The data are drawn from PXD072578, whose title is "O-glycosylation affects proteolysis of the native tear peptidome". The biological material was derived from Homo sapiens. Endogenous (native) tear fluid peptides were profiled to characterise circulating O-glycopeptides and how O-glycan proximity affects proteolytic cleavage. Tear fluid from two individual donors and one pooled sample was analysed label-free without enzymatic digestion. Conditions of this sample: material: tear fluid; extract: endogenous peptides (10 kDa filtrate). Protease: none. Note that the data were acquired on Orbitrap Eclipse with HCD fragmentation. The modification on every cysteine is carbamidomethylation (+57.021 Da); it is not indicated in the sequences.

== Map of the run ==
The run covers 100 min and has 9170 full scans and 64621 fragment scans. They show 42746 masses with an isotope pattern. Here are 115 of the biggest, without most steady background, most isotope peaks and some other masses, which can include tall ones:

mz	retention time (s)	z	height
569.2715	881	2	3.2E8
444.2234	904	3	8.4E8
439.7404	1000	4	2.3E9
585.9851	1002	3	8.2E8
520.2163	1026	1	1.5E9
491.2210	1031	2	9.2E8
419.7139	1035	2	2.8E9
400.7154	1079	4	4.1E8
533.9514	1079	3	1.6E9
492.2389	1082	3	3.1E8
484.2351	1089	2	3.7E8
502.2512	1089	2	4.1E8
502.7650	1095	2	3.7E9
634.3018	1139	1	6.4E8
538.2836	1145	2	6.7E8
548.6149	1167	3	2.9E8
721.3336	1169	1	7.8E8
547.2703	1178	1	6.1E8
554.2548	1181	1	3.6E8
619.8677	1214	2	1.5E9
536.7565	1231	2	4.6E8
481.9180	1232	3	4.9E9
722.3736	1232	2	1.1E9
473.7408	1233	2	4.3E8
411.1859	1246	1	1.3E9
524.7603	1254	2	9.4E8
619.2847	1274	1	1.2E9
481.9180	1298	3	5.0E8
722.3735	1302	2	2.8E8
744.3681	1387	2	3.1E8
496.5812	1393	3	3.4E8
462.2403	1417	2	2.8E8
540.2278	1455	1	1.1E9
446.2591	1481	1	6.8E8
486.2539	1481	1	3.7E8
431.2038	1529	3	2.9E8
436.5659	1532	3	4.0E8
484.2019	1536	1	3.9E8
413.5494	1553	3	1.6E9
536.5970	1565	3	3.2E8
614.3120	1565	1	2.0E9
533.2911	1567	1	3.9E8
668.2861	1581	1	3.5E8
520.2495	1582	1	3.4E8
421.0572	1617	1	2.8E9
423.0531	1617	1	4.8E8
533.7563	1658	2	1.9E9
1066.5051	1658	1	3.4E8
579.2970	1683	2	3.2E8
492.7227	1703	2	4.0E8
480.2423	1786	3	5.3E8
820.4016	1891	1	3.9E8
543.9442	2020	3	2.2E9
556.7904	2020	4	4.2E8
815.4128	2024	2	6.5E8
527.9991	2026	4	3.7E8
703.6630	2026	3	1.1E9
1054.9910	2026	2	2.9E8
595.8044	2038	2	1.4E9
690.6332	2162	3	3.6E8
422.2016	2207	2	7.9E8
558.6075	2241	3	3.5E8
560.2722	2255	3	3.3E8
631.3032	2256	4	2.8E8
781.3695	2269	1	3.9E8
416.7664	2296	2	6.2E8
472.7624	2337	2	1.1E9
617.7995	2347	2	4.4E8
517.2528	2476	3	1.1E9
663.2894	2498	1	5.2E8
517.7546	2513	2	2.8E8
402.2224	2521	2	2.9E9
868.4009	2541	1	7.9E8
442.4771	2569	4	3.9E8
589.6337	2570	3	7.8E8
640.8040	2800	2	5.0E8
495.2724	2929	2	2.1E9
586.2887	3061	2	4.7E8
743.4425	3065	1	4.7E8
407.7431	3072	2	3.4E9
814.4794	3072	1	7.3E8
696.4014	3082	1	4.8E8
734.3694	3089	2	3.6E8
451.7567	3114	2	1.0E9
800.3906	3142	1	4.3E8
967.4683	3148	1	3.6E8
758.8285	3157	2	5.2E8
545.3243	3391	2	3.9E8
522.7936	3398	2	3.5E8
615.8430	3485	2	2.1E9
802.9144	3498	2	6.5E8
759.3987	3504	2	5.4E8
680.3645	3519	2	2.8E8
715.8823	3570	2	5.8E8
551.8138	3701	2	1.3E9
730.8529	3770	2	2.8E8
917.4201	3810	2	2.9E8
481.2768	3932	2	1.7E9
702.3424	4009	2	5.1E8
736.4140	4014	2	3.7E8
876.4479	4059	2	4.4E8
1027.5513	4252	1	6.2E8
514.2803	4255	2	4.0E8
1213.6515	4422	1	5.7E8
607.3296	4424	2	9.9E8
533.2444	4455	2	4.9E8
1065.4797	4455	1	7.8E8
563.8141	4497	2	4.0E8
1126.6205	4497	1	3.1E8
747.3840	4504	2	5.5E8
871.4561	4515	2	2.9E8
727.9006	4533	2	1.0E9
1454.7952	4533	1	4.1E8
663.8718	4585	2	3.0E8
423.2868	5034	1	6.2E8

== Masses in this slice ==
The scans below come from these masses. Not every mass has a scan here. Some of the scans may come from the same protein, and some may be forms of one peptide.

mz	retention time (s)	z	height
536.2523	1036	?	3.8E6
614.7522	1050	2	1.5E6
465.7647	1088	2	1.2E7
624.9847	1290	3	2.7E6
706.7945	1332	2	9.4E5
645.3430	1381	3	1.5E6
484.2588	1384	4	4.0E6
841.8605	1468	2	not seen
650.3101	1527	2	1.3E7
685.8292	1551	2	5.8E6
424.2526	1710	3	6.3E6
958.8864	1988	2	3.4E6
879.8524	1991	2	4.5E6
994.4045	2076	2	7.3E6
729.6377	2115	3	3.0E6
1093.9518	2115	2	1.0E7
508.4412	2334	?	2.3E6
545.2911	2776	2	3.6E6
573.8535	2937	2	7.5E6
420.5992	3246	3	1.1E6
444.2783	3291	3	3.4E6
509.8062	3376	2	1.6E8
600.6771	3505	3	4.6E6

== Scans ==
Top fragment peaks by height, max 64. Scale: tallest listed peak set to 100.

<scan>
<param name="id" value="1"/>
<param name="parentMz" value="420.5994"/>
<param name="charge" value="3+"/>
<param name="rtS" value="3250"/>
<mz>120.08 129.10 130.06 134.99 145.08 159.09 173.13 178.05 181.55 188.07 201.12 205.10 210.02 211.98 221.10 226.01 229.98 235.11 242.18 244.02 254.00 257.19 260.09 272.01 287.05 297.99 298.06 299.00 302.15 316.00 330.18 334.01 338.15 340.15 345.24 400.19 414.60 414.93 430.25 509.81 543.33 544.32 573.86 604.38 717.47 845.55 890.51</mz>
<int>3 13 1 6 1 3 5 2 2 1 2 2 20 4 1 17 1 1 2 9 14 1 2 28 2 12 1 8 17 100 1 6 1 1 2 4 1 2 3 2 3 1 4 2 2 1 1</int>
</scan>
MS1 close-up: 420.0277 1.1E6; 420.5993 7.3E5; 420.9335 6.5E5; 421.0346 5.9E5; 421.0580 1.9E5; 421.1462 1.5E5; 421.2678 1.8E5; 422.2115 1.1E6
Proposed peptide: LKKFSLLKPW
Confidence: 90%
Protein: Extracellular glycoprotein lacritin (LACRT, Q9GZZ8)
Explained peaks:
  120.08 immonium F
  159.09 immonium W
  205.10 y1
  242.18 b2
  302.15 y2
  414.60 precursor-H2O(3+)
  414.93 precursor-NH3(3+)
  430.25 y3
  509.81 y8(2+)
  543.33 y4
  573.86 y9(2+)
  604.38 b5
  717.47 b6
  890.51 y7

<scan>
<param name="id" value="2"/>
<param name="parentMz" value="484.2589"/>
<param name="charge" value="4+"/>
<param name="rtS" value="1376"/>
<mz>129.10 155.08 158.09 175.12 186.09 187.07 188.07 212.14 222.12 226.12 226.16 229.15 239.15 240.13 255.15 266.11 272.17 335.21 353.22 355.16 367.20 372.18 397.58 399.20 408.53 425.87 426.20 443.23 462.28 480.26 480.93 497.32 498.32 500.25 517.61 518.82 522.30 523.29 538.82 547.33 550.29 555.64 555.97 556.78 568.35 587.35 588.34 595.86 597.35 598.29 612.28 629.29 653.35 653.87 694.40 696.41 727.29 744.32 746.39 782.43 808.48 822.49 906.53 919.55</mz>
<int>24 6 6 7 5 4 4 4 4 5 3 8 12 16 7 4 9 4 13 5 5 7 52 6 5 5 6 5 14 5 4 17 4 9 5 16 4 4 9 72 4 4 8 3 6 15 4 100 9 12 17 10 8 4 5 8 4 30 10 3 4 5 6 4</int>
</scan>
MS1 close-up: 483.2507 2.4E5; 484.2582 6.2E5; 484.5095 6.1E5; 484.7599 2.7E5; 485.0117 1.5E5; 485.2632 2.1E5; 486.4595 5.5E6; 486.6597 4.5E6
Proposed peptide: KENAGEDPGLARQAPKPR
Confidence: 99%
Protein: Dermcidin (DCD, P81605), a common contaminant
Explained peaks:
  155.08 internal PG
  158.09 y1-NH3
  175.12 y1
  186.09 internal NA
  187.07 internal GE
  226.16 internal PK
  240.13 b2-H2O
  255.15 y2-NH3
  272.17 y2
  355.16 b3-NH3
  397.58 y11(3+)
  426.20 b4-NH3
  443.23 b4
  462.28 y8(2+)
  497.32 y4
  500.25 b5
  518.82 y9(2+)
  538.82 y10-NH3(2+)
  547.33 y10(2+)
  568.35 y5
  587.35 y11-NH3(2+)
  595.86 y11(2+)
  629.29 b6
  696.41 y6
  727.29 b7-NH3
  744.32 b7
  746.39 y14(2+)
  906.53 y8-NH3

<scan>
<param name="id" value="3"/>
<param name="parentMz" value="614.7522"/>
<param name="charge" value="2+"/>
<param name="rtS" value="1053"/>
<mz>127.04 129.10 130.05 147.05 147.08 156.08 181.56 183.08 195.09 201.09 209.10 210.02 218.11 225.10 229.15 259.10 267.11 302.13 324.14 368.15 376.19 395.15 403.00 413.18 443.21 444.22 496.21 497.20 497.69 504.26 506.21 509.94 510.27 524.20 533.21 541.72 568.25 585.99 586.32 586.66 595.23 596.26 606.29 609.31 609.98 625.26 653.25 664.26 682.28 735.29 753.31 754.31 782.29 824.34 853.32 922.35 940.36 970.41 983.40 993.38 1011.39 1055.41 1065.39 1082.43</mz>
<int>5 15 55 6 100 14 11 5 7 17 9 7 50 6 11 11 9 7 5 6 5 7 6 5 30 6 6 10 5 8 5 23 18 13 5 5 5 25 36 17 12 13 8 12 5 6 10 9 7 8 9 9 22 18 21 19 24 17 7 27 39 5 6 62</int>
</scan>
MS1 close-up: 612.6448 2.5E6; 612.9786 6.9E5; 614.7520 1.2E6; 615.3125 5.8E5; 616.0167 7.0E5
Proposed peptide: SGNPCHEASAAQ
Confidence: 99%
Protein: Dermcidin (DCD, P81605), a common contaminant
Explained peaks:
  130.05 y1-NH3
  147.08 y1
  201.09 y2-NH3
  218.11 y2
  259.10 b3
  267.11 internal HE
  376.19 y4
  395.15 internal PCH
  497.20 b10-H2O(2+)
  497.69 b10-NH3(2+)
  506.21 b10(2+)
  533.21 b11-NH3(2+)
  541.72 b11(2+)
  595.23 internal PCHEA
  653.25 b6
  782.29 b7
  853.32 b8
  922.35 b9-H2O
  940.36 b9
  970.41 y9
  983.40 a10
  993.38 b10-H2O
  1011.39 b10
  1065.39 b11-NH3
  1082.43 b11

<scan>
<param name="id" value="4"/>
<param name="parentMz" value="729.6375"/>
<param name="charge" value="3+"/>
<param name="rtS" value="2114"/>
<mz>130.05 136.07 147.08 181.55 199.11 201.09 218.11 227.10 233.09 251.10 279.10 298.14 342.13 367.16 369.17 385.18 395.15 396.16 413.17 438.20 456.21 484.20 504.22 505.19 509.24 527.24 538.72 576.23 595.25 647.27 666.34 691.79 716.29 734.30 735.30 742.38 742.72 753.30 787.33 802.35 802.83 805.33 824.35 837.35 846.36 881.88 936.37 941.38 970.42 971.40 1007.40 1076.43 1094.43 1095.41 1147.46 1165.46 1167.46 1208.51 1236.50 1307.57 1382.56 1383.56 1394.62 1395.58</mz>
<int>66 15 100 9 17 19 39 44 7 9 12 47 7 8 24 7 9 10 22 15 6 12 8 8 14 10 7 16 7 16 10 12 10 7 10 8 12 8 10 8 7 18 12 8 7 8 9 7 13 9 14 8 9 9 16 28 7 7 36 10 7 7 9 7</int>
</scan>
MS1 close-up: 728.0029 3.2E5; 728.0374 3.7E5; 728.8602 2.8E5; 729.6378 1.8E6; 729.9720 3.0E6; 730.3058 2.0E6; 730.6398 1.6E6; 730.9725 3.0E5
Compared with scan 3, this peptide measures about 958.40 Da heavier. The peaks in common include that scan's y1, y2 and y9.
Proposed peptide: YDPEAASAPGSGNPCHEASAAQ
Confidence: 90%
Protein: Dermcidin (DCD, P81605), a common contaminant
Explained peaks:
  130.05 y1-NH3
  136.07 immonium Y
  147.08 y1
  199.11 internal PE-CO
  201.09 y2-NH3
  218.11 y2
  227.10 internal PE
  251.10 a2
  279.10 b2
  298.14 internal PEA
  369.17 internal PEAA
  413.17 internal PGSGN
  505.19 b4
  527.24 internal PEAASA
  576.23 b5
  647.27 b6
  691.79 y14(2+)
  716.29 b7-H2O
  734.30 b7
  787.33 b8-H2O
  805.33 b8
  941.38 b10-H2O
  970.42 y9
  1382.56 y14
  1383.56 y14+i

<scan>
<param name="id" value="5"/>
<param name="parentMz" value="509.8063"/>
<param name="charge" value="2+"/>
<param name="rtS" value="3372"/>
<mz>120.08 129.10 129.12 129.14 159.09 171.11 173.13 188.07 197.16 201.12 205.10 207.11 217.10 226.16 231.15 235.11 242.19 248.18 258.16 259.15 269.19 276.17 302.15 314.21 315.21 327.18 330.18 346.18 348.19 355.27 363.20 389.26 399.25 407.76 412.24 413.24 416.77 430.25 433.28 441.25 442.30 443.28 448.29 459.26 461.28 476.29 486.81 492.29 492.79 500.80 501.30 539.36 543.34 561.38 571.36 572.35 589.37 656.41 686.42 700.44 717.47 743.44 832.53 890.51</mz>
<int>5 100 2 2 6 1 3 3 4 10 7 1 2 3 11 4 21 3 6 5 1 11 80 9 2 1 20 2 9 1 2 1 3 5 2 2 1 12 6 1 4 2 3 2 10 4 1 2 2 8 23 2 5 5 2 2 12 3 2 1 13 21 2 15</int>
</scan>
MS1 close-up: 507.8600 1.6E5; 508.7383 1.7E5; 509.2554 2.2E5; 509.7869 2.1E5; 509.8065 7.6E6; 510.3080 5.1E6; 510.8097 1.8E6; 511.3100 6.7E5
Relative to scan 1, this peptide measures about 241.18 Da lighter. The peaks in common include scan 1's y1, y2, y3 and y7. Moved by the same mass: that scan's b5 to 363.20 (b3 here), b6 to 476.29 (b4 here).
Proposed peptide: KFSLLKPW
Confidence: 99%
Protein: Extracellular glycoprotein lacritin (LACRT, Q9GZZ8)
Explained peaks:
  120.08 immonium F
  159.09 immonium W
  173.13 internal SL-CO
  201.12 internal SL
  205.10 y1
  207.11 internal FS-CO
  217.10 internal FS-H2O
  226.16 internal KP
  235.11 internal FS
  242.19 internal LK
  248.18 a2
  258.16 b2-H2O
  259.15 b2-NH3
  276.17 b2
  302.15 y2
  314.21 internal SLL
  330.18 internal FSL-H2O
  346.18 b3-NH3
  348.19 internal FSL
  355.27 internal LLK
  363.20 b3
  399.25 b7-NH3(2+)
  407.76 b7(2+)
  412.24 y3-H2O
  430.25 y3
  442.30 internal SLLK
  448.29 a4
  459.26 b4-NH3
  461.28 internal FSLL
  476.29 b4
  500.80 precursor-H2O(2+)
  501.30 precursor-NH3(2+)
  561.38 a5
  571.36 b5-H2O
  589.37 b5
  656.41 y5
  700.44 b6-NH3
  717.47 b6
  743.44 y6
  890.51 y7

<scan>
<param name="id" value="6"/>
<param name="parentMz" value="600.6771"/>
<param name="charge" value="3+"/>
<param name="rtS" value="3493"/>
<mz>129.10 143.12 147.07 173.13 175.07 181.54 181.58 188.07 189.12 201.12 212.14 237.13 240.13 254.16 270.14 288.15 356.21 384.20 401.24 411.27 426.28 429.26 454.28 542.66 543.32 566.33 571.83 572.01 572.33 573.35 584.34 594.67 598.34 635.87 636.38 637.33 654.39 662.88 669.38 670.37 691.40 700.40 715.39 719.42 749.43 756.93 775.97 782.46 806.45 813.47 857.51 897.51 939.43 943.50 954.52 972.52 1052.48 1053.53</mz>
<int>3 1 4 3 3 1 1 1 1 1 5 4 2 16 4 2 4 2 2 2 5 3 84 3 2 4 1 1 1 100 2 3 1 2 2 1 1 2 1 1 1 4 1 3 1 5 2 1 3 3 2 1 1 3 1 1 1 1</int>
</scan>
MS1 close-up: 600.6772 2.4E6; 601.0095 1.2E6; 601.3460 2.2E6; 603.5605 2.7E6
Proposed peptide: SSLLEKGLDGAKKAVGGLG
Confidence: 99%
Protein: Dermcidin (DCD, P81605), a common contaminant
Explained peaks:
  147.07 a2
  175.07 b2
  189.12 y2
  270.14 b3-H2O
  288.15 b3
  401.24 b4
  429.26 y10(2+)
  543.32 y12(2+)
  571.83 y13(2+)
  572.33 y13(2+)+i
  584.34 y7-NH3
  594.67 precursor-H2O(3+)
  635.87 y14(2+)
  636.38 y14(2+)+i
  691.40 y15-H2O(2+)
  700.40 y15(2+)
  715.39 b7
  749.43 b15(2+)
  756.93 y16(2+)
  806.45 b17(2+)
  813.47 y17(2+)
  857.51 y10
  943.50 b9
  954.52 y11-H2O
  972.52 y11
  1053.53 b11-H2O

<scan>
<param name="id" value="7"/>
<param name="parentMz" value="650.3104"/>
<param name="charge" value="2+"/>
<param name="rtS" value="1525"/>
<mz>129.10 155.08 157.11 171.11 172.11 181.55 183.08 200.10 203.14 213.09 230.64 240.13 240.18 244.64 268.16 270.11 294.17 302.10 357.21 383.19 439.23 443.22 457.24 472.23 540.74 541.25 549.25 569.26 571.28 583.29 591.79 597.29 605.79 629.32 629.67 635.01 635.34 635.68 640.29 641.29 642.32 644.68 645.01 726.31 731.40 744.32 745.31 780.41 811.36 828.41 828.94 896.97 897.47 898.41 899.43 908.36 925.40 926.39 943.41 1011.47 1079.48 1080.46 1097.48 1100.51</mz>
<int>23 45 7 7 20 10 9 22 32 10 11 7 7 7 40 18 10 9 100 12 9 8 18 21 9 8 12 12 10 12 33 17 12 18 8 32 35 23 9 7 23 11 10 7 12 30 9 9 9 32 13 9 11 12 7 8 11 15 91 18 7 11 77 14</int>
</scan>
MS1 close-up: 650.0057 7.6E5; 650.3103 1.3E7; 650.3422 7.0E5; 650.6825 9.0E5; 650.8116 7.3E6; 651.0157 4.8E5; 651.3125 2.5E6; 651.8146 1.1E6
Proposed peptide: AQKENAGEDPGLA
Confidence: 99%
Protein: Dermcidin (DCD, P81605), a common contaminant
Explained peaks:
  155.08 internal PG
  171.11 internal GL
  172.11 a2
  183.08 b2-NH3
  200.10 b2
  203.14 y2
  213.09 internal DP
  268.16 internal PGL
  270.11 internal DPG
  302.10 internal GED
  357.21 y4
  383.19 internal DPGL
  439.23 b4-H2O
  443.22 internal KENA
  457.24 b4
  472.23 y5
  540.74 b11-NH3(2+)
  571.28 b5
  605.79 b12(2+)
  640.29 y7-H2O
  642.32 b6
  811.36 b8-NH3
  925.40 b9-H2O
  926.39 b9-NH3
  943.41 b9
  1079.48 b11-H2O
  1080.46 b11-NH3
  1097.48 b11
  1100.51 y11

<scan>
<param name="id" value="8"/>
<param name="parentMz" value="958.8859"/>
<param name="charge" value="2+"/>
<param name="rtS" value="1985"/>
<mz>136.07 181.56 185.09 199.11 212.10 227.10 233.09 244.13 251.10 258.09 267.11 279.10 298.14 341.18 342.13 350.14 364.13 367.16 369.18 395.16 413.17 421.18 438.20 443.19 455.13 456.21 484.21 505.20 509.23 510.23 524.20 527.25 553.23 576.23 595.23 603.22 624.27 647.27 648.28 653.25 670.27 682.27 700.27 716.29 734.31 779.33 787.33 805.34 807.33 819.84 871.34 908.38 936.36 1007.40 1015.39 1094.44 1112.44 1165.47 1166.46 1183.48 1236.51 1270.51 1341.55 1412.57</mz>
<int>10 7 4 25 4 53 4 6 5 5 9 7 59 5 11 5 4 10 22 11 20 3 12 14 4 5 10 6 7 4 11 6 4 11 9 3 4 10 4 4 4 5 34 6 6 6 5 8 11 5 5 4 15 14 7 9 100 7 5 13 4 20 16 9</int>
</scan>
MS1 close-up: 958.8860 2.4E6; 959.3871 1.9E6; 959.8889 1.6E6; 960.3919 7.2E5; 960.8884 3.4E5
Against scan 4, the neutral mass is about 270.13 Da lighter. Recurring here: that scan's b2, b4, b5, b6, b7 and b8. Moved by the same mass: that scan's y9 to 700.27 (y6 here), y14 to 1112.44 (y11 here).
Proposed peptide: YDPEAASAPGSGNPCHEAS
Confidence: 99%
Protein: Dermcidin (DCD, P81605), a common contaminant
Explained peaks:
  136.07 immonium Y
  199.11 internal PE-CO
  212.10 internal NP
  227.10 internal PE
  251.10 a2
  258.09 internal PC
  267.11 internal HE
  279.10 b2
  298.14 internal PEA
  342.13 internal DPE
  369.18 internal PEAA
  443.19 y4
  456.21 internal PEAAS
  505.20 b4
  524.20 internal PCHE
  576.23 b5
  595.23 internal PCHEA
  603.22 y5
  647.27 b6
  682.27 y6-H2O
  700.27 y6
  716.29 b7-H2O
  734.31 b7
  787.33 b8-H2O
  805.34 b8
  819.84 y17(2+)
  871.34 y8
  1015.39 y10
  1094.44 y11-H2O
  1112.44 y11
  1165.47 y12-H2O
  1166.46 y12-NH3
  1183.48 y12
  1270.51 y13
  1341.55 y14
  1412.57 y15

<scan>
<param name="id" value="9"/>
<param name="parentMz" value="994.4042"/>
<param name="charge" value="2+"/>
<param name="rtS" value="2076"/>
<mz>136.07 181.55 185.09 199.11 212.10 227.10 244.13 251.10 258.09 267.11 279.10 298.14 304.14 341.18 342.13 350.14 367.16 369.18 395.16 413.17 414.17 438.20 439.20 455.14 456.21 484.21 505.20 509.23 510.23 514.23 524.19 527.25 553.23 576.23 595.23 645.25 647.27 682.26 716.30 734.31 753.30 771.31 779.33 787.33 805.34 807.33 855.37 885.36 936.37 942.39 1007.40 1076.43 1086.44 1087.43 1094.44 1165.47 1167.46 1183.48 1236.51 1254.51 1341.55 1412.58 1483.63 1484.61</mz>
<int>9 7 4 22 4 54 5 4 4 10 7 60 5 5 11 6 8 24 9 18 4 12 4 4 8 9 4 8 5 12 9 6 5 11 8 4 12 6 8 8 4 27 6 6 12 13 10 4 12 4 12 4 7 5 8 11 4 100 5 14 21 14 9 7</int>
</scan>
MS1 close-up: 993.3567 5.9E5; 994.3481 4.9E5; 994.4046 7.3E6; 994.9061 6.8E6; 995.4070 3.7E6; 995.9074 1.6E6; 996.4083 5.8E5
Against scan 8, the neutral mass is about 71.04 Da heavier. Recurring here: scan 8's b2, b5, b6, b7 and b8. Shifted by that mass: that scan's y4 to 514.23 (y5 here), y6 to 771.31 (y7 here), y11 to 1183.48 (y12 here), y12 to 1254.51 (y13 here), y13 to 1341.55 (y14 here).
Proposed peptide: YDPEAASAPGSGNPCHEASA
Confidence: 99%
Protein: Dermcidin (DCD, P81605), a common contaminant
Explained peaks:
  136.07 immonium Y
  199.11 internal PE-CO
  212.10 internal NP
  227.10 internal PE
  251.10 a2
  258.09 internal PC
  267.11 internal HE
  279.10 b2
  298.14 internal PEA
  342.13 internal DPE
  369.18 internal PEAA
  456.21 internal PEAAS
  510.23 internal PGSGNP
  514.23 y5
  524.19 internal PCHE
  527.25 internal PEAASA
  576.23 b5
  595.23 internal PCHEA
  647.27 b6
  682.26 internal PCHEAS
  716.30 b7-H2O
  734.31 b7
  753.30 y7-H2O
  771.31 y7
  787.33 b8-H2O
  805.34 b8
  855.37 y18(2+)
  885.36 y8
  1165.47 y12-H2O
  1183.48 y12
  1236.51 y13-H2O
  1254.51 y13
  1341.55 y14
  1412.58 y15
  1483.63 y16

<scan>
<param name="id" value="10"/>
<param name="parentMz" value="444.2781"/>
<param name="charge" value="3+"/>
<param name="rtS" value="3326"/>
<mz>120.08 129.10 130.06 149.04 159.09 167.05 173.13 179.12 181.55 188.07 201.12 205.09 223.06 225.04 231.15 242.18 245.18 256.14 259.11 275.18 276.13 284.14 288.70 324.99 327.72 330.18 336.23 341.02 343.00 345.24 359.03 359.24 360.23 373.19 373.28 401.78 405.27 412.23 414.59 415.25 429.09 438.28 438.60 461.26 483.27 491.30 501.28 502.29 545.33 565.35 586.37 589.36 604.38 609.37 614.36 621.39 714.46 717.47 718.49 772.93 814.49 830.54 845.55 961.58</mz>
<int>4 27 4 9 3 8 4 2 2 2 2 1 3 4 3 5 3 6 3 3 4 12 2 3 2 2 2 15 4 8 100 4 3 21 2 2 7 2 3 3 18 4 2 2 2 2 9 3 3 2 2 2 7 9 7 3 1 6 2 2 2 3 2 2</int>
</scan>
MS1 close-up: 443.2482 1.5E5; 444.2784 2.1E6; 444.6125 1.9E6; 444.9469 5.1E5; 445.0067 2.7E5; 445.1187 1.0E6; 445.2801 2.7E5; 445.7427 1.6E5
Against scan 1, this peptide measures about 71.04 Da heavier. The peaks in common include that scan's b2, b5 and b6. Moved by the same mass, divided by the ion's charge: that scan's y1 to 276.13 (y2 here), y2 to 373.19 (y3 here), y3 to 501.28 (y4 here), y4 to 614.36 (y5 here), y8(2+) to 545.33 (y9(2+) here).
Proposed peptide: LKKFSLLKPWA
Confidence: 99%
Protein: Extracellular glycoprotein lacritin (LACRT, Q9GZZ8)
Explained peaks:
  120.08 immonium F
  159.09 immonium W
  242.18 b2
  276.13 y2
  359.24 b6(2+)
  373.19 y3
  412.23 internal KPW
  438.28 precursor-H2O(3+)
  438.60 precursor-NH3(3+)
  483.27 y4-H2O
  491.30 internal KKFS
  501.28 y4
  545.33 y9(2+)
  586.37 b5-H2O
  604.38 b5
  609.37 y10(2+)
  614.36 y5
  621.39 b10(2+)
  717.47 b6
  814.49 y7
  830.54 b7

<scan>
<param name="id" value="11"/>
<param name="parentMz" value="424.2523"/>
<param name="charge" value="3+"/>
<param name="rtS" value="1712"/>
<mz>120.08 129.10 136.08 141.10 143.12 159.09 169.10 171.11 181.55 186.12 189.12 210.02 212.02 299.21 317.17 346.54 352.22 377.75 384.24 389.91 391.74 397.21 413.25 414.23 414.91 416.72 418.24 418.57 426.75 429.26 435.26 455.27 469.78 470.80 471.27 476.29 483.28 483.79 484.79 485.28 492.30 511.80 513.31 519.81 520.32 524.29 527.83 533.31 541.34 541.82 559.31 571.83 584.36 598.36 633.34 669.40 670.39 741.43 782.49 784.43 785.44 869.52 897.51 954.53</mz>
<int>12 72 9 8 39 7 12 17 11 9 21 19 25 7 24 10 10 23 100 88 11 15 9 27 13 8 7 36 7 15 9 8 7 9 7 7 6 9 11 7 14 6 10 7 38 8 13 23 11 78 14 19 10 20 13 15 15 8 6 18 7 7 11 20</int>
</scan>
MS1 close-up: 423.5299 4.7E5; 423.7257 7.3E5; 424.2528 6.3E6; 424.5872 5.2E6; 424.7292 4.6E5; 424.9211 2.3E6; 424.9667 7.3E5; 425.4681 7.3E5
Against scan 6, the neutral mass is about 529.27 Da lighter. The peaks in common include scan 6's y2, y10(2+) and y13(2+). Moved by the same mass, divided by the ion's charge: scan 6's b7 to 186.12 (b2 here), b9 to 414.23 (b4 here), b15(2+) to 484.79 (b10(2+) here), b17(2+) to 541.82 (b12(2+) here).
Proposed peptide: KGLDGAKKAVGGLG
Confidence: 99%
Protein: Dermcidin (DCD, P81605), a common contaminant
Explained peaks:
  141.10 b3-H2O(2+)
  169.10 b2-NH3
  171.11 y2-H2O
  186.12 b2
  189.12 y2
  299.21 b3
  397.21 b4-NH3
  414.23 b4
  418.57 precursor-NH3(3+)
  426.75 b9-NH3(2+)
  429.26 y10(2+)
  435.26 b9(2+)
  476.29 b10-NH3(2+)
  484.79 b10(2+)
  513.31 b11(2+)
  524.29 b6-H2O
  533.31 b12-NH3(2+)
  541.82 b12(2+)
  571.83 y13(2+)
  598.36 b13(2+)
  670.39 b7
  869.52 b9
  954.53 y11-H2O

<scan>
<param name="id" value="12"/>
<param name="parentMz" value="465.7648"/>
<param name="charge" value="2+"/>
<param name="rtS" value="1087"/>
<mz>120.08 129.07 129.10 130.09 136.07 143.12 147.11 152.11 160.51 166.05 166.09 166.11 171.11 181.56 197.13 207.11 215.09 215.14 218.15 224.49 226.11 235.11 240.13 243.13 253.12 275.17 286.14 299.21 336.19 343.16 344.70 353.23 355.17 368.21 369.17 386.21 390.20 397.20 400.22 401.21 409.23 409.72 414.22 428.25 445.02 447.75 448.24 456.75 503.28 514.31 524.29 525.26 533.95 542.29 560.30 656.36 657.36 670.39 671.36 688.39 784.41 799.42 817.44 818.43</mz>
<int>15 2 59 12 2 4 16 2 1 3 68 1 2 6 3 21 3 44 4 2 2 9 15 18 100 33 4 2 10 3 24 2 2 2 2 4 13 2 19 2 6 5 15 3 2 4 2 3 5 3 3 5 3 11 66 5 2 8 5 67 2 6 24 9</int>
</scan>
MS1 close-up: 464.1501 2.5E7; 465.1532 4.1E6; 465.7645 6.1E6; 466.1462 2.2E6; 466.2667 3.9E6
Proposed peptide: LEKGLDGAK
Confidence: 99%
Protein: Dermcidin (DCD, P81605), a common contaminant
Explained peaks:
  129.10 y1-H2O
  130.09 y1-NH3
  143.12 internal GL-CO
  147.11 y1
  171.11 internal GL
  215.14 a2
  218.15 y2
  243.13 b2
  275.17 y3
  286.14 internal GLD
  299.21 internal KGL
  336.19 y7-NH3(2+)
  344.70 y7(2+)
  390.20 y4
  400.22 y8-H2O(2+)
  409.23 y8(2+)
  428.25 b4
  503.28 y5
  542.29 y6-H2O
  560.30 y6
  656.36 b6
  670.39 y7-H2O
  688.39 y7
  784.41 b8
  799.42 y8-H2O
  817.44 y8

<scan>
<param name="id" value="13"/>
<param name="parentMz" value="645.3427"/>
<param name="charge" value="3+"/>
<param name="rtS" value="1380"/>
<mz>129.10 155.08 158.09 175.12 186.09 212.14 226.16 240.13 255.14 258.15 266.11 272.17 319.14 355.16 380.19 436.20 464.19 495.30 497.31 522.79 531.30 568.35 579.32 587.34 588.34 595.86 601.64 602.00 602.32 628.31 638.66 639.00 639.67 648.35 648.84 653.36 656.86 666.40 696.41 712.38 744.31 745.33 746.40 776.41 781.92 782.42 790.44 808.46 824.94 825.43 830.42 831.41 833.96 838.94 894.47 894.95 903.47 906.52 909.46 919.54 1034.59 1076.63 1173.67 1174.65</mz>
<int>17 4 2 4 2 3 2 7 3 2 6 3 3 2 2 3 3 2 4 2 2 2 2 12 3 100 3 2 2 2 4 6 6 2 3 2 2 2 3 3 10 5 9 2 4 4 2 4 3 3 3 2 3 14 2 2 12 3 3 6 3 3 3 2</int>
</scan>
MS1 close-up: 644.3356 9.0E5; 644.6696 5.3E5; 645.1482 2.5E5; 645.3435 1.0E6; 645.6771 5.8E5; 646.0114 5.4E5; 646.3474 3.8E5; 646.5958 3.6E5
Same neutral mass as scan 2, at another charge and at about the same time. The peaks in common include that scan's b7, y1, y2, y4, y5, y6, y11(2+) and y14(2+).
Proposed peptide: KENAGEDPGLARQAPKPR
Confidence: 99%
Protein: Dermcidin (DCD, P81605), a common contaminant
Explained peaks:
  155.08 internal PG
  158.09 y1-NH3
  175.12 y1
  186.09 internal NA
  240.13 b2-H2O
  255.14 y2-NH3
  258.15 b2
  272.17 y2
  355.16 b3-NH3
  495.30 internal PGLAR
  497.31 y4
  568.35 y5
  587.34 y11-NH3(2+)
  595.86 y11(2+)
  639.67 precursor-NH3(3+)
  653.36 y12(2+)
  696.41 y6
  744.31 b7
  746.40 y14(2+)
  781.92 y15(2+)
  782.42 y15(2+)+i
  830.42 y16-NH3(2+)
  838.94 y16(2+)
  894.47 y17-H2O(2+)
  894.95 y17-NH3(2+)
  903.47 y17(2+)
  906.52 y8-NH3
  1076.63 y10-NH3
  1173.67 y11-NH3

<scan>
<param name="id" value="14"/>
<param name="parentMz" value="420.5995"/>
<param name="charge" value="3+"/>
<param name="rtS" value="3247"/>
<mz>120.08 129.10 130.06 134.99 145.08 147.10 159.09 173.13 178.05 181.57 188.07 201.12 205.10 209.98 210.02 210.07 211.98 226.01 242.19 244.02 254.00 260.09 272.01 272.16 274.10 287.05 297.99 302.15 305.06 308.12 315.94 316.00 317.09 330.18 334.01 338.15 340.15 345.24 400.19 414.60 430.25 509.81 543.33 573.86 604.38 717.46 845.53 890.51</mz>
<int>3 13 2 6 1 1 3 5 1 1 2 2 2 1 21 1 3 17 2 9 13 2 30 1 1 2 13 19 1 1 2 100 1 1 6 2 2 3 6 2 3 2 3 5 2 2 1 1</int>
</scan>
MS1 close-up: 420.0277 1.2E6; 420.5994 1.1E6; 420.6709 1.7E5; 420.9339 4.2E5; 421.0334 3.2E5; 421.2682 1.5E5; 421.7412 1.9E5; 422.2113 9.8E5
The same precursor as scan 1 and at about the same time. Recurring here: scan 1's b6, y1, y2, y3, y4, y7, y8(2+) and y9(2+).
Proposed peptide: LKKFSLLKPW
Confidence: 99%
Protein: Extracellular glycoprotein lacritin (LACRT, Q9GZZ8)
Explained peaks:
  120.08 immonium F
  159.09 immonium W
  205.10 y1
  242.19 b2
  302.15 y2
  414.60 precursor-H2O(3+)
  430.25 y3
  509.81 y8(2+)
  543.33 y4
  573.86 y9(2+)
  604.38 b5
  717.46 b6
  890.51 y7

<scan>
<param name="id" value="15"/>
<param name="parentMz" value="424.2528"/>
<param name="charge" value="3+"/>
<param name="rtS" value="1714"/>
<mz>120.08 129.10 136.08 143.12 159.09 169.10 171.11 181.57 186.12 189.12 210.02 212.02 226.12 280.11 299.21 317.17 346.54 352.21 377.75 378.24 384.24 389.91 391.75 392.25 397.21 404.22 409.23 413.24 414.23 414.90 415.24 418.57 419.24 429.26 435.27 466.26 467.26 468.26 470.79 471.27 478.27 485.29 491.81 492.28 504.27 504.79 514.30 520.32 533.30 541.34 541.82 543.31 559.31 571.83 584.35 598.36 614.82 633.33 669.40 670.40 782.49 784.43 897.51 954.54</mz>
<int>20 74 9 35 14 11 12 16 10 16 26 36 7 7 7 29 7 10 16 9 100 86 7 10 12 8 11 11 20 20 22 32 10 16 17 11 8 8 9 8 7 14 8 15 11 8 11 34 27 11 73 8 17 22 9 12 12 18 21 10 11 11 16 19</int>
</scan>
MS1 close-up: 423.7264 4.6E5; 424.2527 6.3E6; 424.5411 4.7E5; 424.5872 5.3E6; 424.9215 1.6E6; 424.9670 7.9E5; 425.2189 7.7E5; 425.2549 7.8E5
The same precursor as scan 11 and at about the same time. The peaks in common include that scan's b4, b7, b9(2+), b12(2+), b13(2+), y2, y10(2+) and y13(2+).
Proposed peptide: KGLDGAKKAVGGLG
Confidence: 99%
Protein: Dermcidin (DCD, P81605), a common contaminant
Explained peaks:
  169.10 b2-NH3
  171.11 y2-H2O
  186.12 b2
  189.12 y2
  299.21 b3
  397.21 b4-NH3
  414.23 b4
  418.57 precursor-NH3(3+)
  429.26 y10(2+)
  435.27 b9(2+)
  478.27 y11-NH3(2+)
  504.79 b11-NH3(2+)
  533.30 b12-NH3(2+)
  541.82 b12(2+)
  543.31 y12(2+)
  571.83 y13(2+)
  584.35 y7-NH3
  598.36 b13(2+)
  670.40 b7
  954.54 y11-H2O

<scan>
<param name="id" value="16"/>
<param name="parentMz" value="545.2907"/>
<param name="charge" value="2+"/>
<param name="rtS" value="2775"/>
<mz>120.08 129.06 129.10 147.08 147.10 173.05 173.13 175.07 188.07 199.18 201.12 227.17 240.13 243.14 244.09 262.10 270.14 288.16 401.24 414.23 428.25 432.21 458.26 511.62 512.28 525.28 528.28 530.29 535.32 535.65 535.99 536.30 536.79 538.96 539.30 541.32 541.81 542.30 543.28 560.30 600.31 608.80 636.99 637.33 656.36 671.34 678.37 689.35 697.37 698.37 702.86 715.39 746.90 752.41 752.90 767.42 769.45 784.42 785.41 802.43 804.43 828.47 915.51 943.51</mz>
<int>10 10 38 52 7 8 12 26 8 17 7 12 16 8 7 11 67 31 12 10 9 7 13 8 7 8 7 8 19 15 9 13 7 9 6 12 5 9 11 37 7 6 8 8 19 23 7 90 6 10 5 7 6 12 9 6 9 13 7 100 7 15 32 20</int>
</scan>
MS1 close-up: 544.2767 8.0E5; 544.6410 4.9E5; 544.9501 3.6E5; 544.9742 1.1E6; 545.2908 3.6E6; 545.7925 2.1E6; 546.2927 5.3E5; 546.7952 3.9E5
Compared with scan 6, the neutral mass is about 710.44 Da lighter. Shared peaks include scan 6's b2, b3, b4, b7 and b9. Moved by the same mass, divided by the ion's charge: that scan's y17(2+) to 458.26 (y9(2+) here).
Proposed peptide: SSLLEKGLDGA
Confidence: 99%
Protein: Dermcidin (DCD, P81605), a common contaminant
Explained peaks:
  129.06 y2-H2O
  147.08 y2
  173.05 internal DG
  173.13 internal SL-CO
  175.07 b2
  199.18 internal LL-CO
  201.12 internal SL
  227.17 internal LL
  243.14 internal LE
  244.09 y3-H2O
  262.10 y3
  270.14 b3-H2O
  288.16 b3
  401.24 b4
  428.25 internal LEKG
  432.21 y5
  458.26 y9(2+)
  512.28 b5-H2O
  530.29 b5
  536.30 precursor-H2O(2+)
  536.79 precursor-NH3(2+)
  543.28 y6-NH3
  560.30 y6
  671.34 y7-H2O
  689.35 y7
  698.37 b7-NH3
  715.39 b7
  784.42 y8-H2O
  785.41 y8-NH3
  802.43 y8
  828.47 b8
  915.51 y9
  943.51 b9

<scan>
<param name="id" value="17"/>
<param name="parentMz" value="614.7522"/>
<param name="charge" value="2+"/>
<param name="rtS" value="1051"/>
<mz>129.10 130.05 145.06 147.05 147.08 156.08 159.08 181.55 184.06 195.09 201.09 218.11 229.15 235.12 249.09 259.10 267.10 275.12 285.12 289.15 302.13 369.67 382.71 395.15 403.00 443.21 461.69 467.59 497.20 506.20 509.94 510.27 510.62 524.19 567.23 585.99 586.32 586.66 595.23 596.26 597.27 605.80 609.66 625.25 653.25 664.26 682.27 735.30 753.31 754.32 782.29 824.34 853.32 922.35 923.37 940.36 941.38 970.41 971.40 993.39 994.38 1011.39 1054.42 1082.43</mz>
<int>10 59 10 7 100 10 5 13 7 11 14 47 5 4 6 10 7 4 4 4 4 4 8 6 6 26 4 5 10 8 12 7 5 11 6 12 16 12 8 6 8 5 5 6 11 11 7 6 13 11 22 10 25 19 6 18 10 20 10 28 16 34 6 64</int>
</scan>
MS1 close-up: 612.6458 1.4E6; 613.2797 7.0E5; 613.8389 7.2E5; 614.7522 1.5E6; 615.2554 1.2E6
Same precursor as scan 3 and at about the same time. Recurring here: scan 3's b8, b9, b10, b10(2+), b11, y1, y2 and y9.
Proposed peptide: SGNPCHEASAAQ
Confidence: 99%
Protein: Dermcidin (DCD, P81605), a common contaminant
Explained peaks:
  130.05 y1-NH3
  145.06 b2
  147.08 y1
  159.08 internal AS
  201.09 y2-NH3
  218.11 y2
  259.10 b3
  289.15 y3
  497.20 b10-H2O(2+)
  506.20 b10(2+)
  524.19 internal PCHE
  595.23 internal PCHEA
  625.25 a6
  653.25 b6
  782.29 b7
  853.32 b8
  922.35 b9-H2O
  940.36 b9
  970.41 y9
  993.39 b10-H2O
  994.38 b10-NH3
  1011.39 b10
  1082.43 b11

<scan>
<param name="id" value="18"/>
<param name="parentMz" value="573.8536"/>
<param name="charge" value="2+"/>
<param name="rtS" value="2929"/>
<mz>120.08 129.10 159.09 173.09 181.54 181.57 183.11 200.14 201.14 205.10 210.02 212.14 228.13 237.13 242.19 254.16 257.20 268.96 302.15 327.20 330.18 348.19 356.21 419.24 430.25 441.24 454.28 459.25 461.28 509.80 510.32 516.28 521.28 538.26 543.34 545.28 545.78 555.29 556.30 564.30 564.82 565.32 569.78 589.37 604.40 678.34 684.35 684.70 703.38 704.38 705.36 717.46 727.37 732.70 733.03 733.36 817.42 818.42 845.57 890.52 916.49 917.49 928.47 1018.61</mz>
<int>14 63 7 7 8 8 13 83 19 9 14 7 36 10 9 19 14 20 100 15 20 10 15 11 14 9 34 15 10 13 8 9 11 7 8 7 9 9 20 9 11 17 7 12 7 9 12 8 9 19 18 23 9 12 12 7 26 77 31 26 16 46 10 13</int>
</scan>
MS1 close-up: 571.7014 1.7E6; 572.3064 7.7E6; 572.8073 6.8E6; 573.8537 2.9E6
Compared with scan 1, the neutral mass is about 113.08 Da lighter. The peaks in common include that scan's y1, y2, y3, y7 and y8(2+).
Proposed peptide: KKFSLLKPW
Confidence: 99%
Protein: Extracellular glycoprotein lacritin (LACRT, Q9GZZ8)
Explained peaks:
  120.08 immonium F
  159.09 immonium W
  205.10 y1
  257.20 b2
  302.15 y2
  330.18 internal FSL-H2O
  348.19 internal FSL
  430.25 y3
  461.28 internal FSLL
  509.80 y8(2+)
  717.46 b6
  845.57 b7
  890.52 y7
  1018.61 y8
Probable co-eluting peptide: NLVNFHRMI (2+, m/z 572.31): b2 228.13, b3 327.20, y3 419.24, y4 556.30, y6 817.42, y7 916.49

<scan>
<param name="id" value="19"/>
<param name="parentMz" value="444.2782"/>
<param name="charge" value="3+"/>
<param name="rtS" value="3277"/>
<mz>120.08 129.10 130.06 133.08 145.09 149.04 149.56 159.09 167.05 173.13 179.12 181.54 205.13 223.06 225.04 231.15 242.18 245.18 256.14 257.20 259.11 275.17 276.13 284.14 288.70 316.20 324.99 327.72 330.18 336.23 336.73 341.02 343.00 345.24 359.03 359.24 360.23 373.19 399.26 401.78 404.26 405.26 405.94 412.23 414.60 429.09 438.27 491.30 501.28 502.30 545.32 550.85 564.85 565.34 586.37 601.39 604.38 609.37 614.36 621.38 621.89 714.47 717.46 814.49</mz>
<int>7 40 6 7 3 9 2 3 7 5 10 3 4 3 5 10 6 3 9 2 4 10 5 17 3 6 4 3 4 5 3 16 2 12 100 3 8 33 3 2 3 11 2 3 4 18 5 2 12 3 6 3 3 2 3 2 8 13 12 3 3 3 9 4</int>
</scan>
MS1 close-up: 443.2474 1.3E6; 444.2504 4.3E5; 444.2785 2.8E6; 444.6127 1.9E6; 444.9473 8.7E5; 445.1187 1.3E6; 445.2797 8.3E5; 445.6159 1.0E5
The same precursor as scan 10. The peaks in common include that scan's b10(2+), y2, y3, y4, y5, y7, y9(2+) and y10(2+).
Proposed peptide: LKKFSLLKPWA
Confidence: 99%
Protein: Extracellular glycoprotein lacritin (LACRT, Q9GZZ8)
Explained peaks:
  120.08 immonium F
  159.09 immonium W
  242.18 b2
  276.13 y2
  359.24 b6(2+)
  373.19 y3
  412.23 internal KPW
  438.27 precursor-H2O(3+)
  491.30 internal KKFS
  501.28 y4
  545.32 y9(2+)
  586.37 b5-H2O
  604.38 b5
  609.37 y10(2+)
  614.36 y5
  621.38 b10(2+)
  621.89 b10(2+)+i
  717.46 b6
  814.49 y7

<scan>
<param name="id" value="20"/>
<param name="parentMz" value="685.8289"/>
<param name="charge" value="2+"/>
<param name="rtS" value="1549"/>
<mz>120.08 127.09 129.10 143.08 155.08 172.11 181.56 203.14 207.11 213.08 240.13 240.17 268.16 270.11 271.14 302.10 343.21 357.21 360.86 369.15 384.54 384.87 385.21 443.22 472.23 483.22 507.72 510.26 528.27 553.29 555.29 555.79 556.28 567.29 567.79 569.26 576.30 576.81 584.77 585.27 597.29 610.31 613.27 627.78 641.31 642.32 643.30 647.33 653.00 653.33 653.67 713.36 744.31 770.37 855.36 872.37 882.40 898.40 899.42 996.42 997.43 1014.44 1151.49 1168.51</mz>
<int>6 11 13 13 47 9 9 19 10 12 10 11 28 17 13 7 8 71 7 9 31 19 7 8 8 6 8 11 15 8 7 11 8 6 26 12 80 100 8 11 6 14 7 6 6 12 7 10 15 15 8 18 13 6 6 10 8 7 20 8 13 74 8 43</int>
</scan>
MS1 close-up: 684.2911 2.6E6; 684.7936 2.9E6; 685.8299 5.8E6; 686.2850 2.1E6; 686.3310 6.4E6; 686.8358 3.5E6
Against scan 7, the neutral mass is about 71.04 Da heavier. Recurring here: scan 7's y2, y4 and y5. Moved by the same mass: that scan's b2 to 271.14 (b3 here), b4 to 528.27 (b5 here), b5 to 642.32 (b6 here), b6 to 713.36 (b7 here), b9 to 1014.44 (b10 here).
Proposed peptide: AAQKENAGEDPGLA
Confidence: 99%
Protein: Dermcidin (DCD, P81605), a common contaminant
Explained peaks:
  143.08 b2
  203.14 y2
  268.16 internal PGL
  270.11 internal DPG
  271.14 b3
  302.10 internal GED
  357.21 y4
  443.22 internal KENA
  472.23 y5
  507.72 b10(2+)
  510.26 b5-H2O
  528.27 b5
  584.77 b12(2+)
  585.27 b12(2+)+i
  641.31 b13(2+)
  642.32 b6
  713.36 b7
  770.37 b8
  882.40 b9-NH3
  899.42 b9
  996.42 b10-H2O
  997.43 b10-NH3
  1014.44 b10
  1151.49 b12-NH3
  1168.51 b12

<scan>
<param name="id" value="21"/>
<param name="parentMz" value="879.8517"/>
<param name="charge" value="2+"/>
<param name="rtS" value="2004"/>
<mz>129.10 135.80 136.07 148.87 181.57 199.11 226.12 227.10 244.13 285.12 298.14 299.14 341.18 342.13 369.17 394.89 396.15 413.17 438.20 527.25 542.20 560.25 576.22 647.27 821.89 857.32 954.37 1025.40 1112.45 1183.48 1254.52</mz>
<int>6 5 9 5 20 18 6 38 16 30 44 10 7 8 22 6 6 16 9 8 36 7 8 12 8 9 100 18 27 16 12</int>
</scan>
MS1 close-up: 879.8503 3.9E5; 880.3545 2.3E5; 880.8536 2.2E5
Against scan 8, this peptide measures about 158.07 Da lighter. The peaks in common include scan 8's b5 and b6. Shifted by that mass: scan 8's y4 to 285.12 (y2 here), y6 to 542.20 (y4 here), y10 to 857.32 (y8 here), y11 to 954.37 (y9 here), y12 to 1025.40 (y10 here).
Proposed peptide: YDPEAASAPGSGNPCHE
Confidence: 99%
Protein: Dermcidin (DCD, P81605), a common contaminant
Explained peaks:
  136.07 immonium Y
  199.11 internal PE-CO
  226.12 internal APG
  227.10 internal PE
  285.12 y2
  298.14 internal PEA
  299.14 internal PGSG
  527.25 internal PEAASA
  542.20 y4
  576.22 b5
  647.27 b6
  857.32 y8
  954.37 y9
  1025.40 y10
  1112.45 y11
  1183.48 y12
  1254.52 y13

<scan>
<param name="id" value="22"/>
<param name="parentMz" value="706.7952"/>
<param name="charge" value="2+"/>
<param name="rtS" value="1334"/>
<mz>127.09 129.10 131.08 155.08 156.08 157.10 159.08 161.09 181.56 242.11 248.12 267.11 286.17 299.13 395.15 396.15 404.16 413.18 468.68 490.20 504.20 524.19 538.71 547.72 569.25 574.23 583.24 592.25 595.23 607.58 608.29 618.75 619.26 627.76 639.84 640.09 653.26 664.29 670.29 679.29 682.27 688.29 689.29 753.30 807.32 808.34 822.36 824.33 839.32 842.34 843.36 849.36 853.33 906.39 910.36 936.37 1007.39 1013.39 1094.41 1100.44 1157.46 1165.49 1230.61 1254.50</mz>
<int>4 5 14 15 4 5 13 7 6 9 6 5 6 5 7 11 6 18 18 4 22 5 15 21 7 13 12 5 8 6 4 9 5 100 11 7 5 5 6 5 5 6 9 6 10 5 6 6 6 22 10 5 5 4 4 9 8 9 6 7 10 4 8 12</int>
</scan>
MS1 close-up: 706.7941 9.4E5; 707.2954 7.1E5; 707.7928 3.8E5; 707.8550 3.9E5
Proposed peptide: SAPGSGNPCHEASAA
Confidence: 99%
Protein: Dermcidin (DCD, P81605), a common contaminant
Explained peaks:
  127.09 internal PG-CO
  131.08 a2
  155.08 internal PG
  159.08 b2
  161.09 y2
  242.11 internal PGS
  248.12 y3
  267.11 internal HE
  299.13 internal PGSG
  413.18 internal PGSGN
  524.19 internal PCHE
  538.71 b11-H2O(2+)
  547.72 b11(2+)
  574.23 b12-H2O(2+)
  583.24 b12(2+)
  595.23 internal PCHEA
  618.75 y13-H2O(2+)
  627.76 y13(2+)
  653.26 b14-H2O(2+)
  824.33 y8-H2O
  842.34 y8
  1013.39 y10
  1094.41 b11
  1100.44 y11
  1157.46 y12
  1165.49 b12
  1254.50 y13

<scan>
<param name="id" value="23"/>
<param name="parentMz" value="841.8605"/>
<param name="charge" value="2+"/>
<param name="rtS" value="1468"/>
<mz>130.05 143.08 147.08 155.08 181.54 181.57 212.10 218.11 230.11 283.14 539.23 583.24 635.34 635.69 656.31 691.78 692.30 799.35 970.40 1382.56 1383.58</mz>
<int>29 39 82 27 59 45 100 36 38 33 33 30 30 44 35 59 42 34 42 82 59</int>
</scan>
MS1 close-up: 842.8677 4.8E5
Compared with scan 4, the neutral mass is about 504.18 Da lighter. Recurring here: that scan's y1, y2, y14 and y14(2+). Moved by the same mass: scan 4's b6 to 143.08 (b2 here), b7 to 230.11 (b3 here).
Proposed peptide: AASAPGSGNPCHEASAAQ
Confidence: 90%
Protein: Dermcidin (DCD, P81605), a common contaminant
Explained peaks:
  130.05 y1-NH3
  143.08 b2
  147.08 y1
  155.08 internal PG
  212.10 b3-H2O
  218.11 y2
  230.11 b3
  283.14 b4-H2O
  691.78 y14(2+)
  970.40 b11
  1382.56 y14

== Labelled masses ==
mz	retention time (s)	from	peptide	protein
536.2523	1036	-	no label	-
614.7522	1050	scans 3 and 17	SGNPCHEASAAQ	DCD, a contaminant
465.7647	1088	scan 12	LEKGLDGAK	DCD, a contaminant
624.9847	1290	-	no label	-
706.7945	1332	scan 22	SAPGSGNPCHEASAA	DCD, a contaminant
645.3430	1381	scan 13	KENAGEDPGLARQAPKPR	DCD, a contaminant
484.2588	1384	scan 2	KENAGEDPGLARQAPKPR	DCD, a contaminant
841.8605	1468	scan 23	AASAPGSGNPCHEASAAQ	DCD, a contaminant
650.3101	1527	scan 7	AQKENAGEDPGLA	DCD, a contaminant
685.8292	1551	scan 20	AAQKENAGEDPGLA	DCD, a contaminant
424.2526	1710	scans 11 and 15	KGLDGAKKAVGGLG	DCD, a contaminant
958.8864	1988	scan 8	YDPEAASAPGSGNPCHEAS	DCD, a contaminant
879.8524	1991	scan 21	YDPEAASAPGSGNPCHE	DCD, a contaminant
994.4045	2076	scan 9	YDPEAASAPGSGNPCHEASA	DCD, a contaminant
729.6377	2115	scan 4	YDPEAASAPGSGNPCHEASAAQ	DCD, a contaminant
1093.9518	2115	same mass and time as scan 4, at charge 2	YDPEAASAPGSGNPCHEASAAQ	DCD, a contaminant
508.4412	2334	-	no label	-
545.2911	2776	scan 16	SSLLEKGLDGA	DCD, a contaminant
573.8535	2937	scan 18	KKFSLLKPW	LACRT
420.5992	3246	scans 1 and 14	LKKFSLLKPW	LACRT
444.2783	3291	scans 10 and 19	LKKFSLLKPWA	LACRT
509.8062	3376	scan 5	KFSLLKPW	LACRT
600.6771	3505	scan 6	SSLLEKGLDGAKKAVGGLG	DCD, a contaminant

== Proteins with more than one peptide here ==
- Scans 1, 5, 10, 14, 18 and 19: 4 peptides of Extracellular glycoprotein lacritin (LACRT, Q9GZZ8). These scans cover residues 128-138 of its 138 residues.
- Scans 2, 3, 4, 6, 7, 8, 9, 11, 12, 13, 15, 16, 17, 20, 21, 22 and 23: 14 peptides of Dermcidin (DCD, P81605), a common contaminant. These scans cover residues 20-59 and 63-81 of its 110 residues.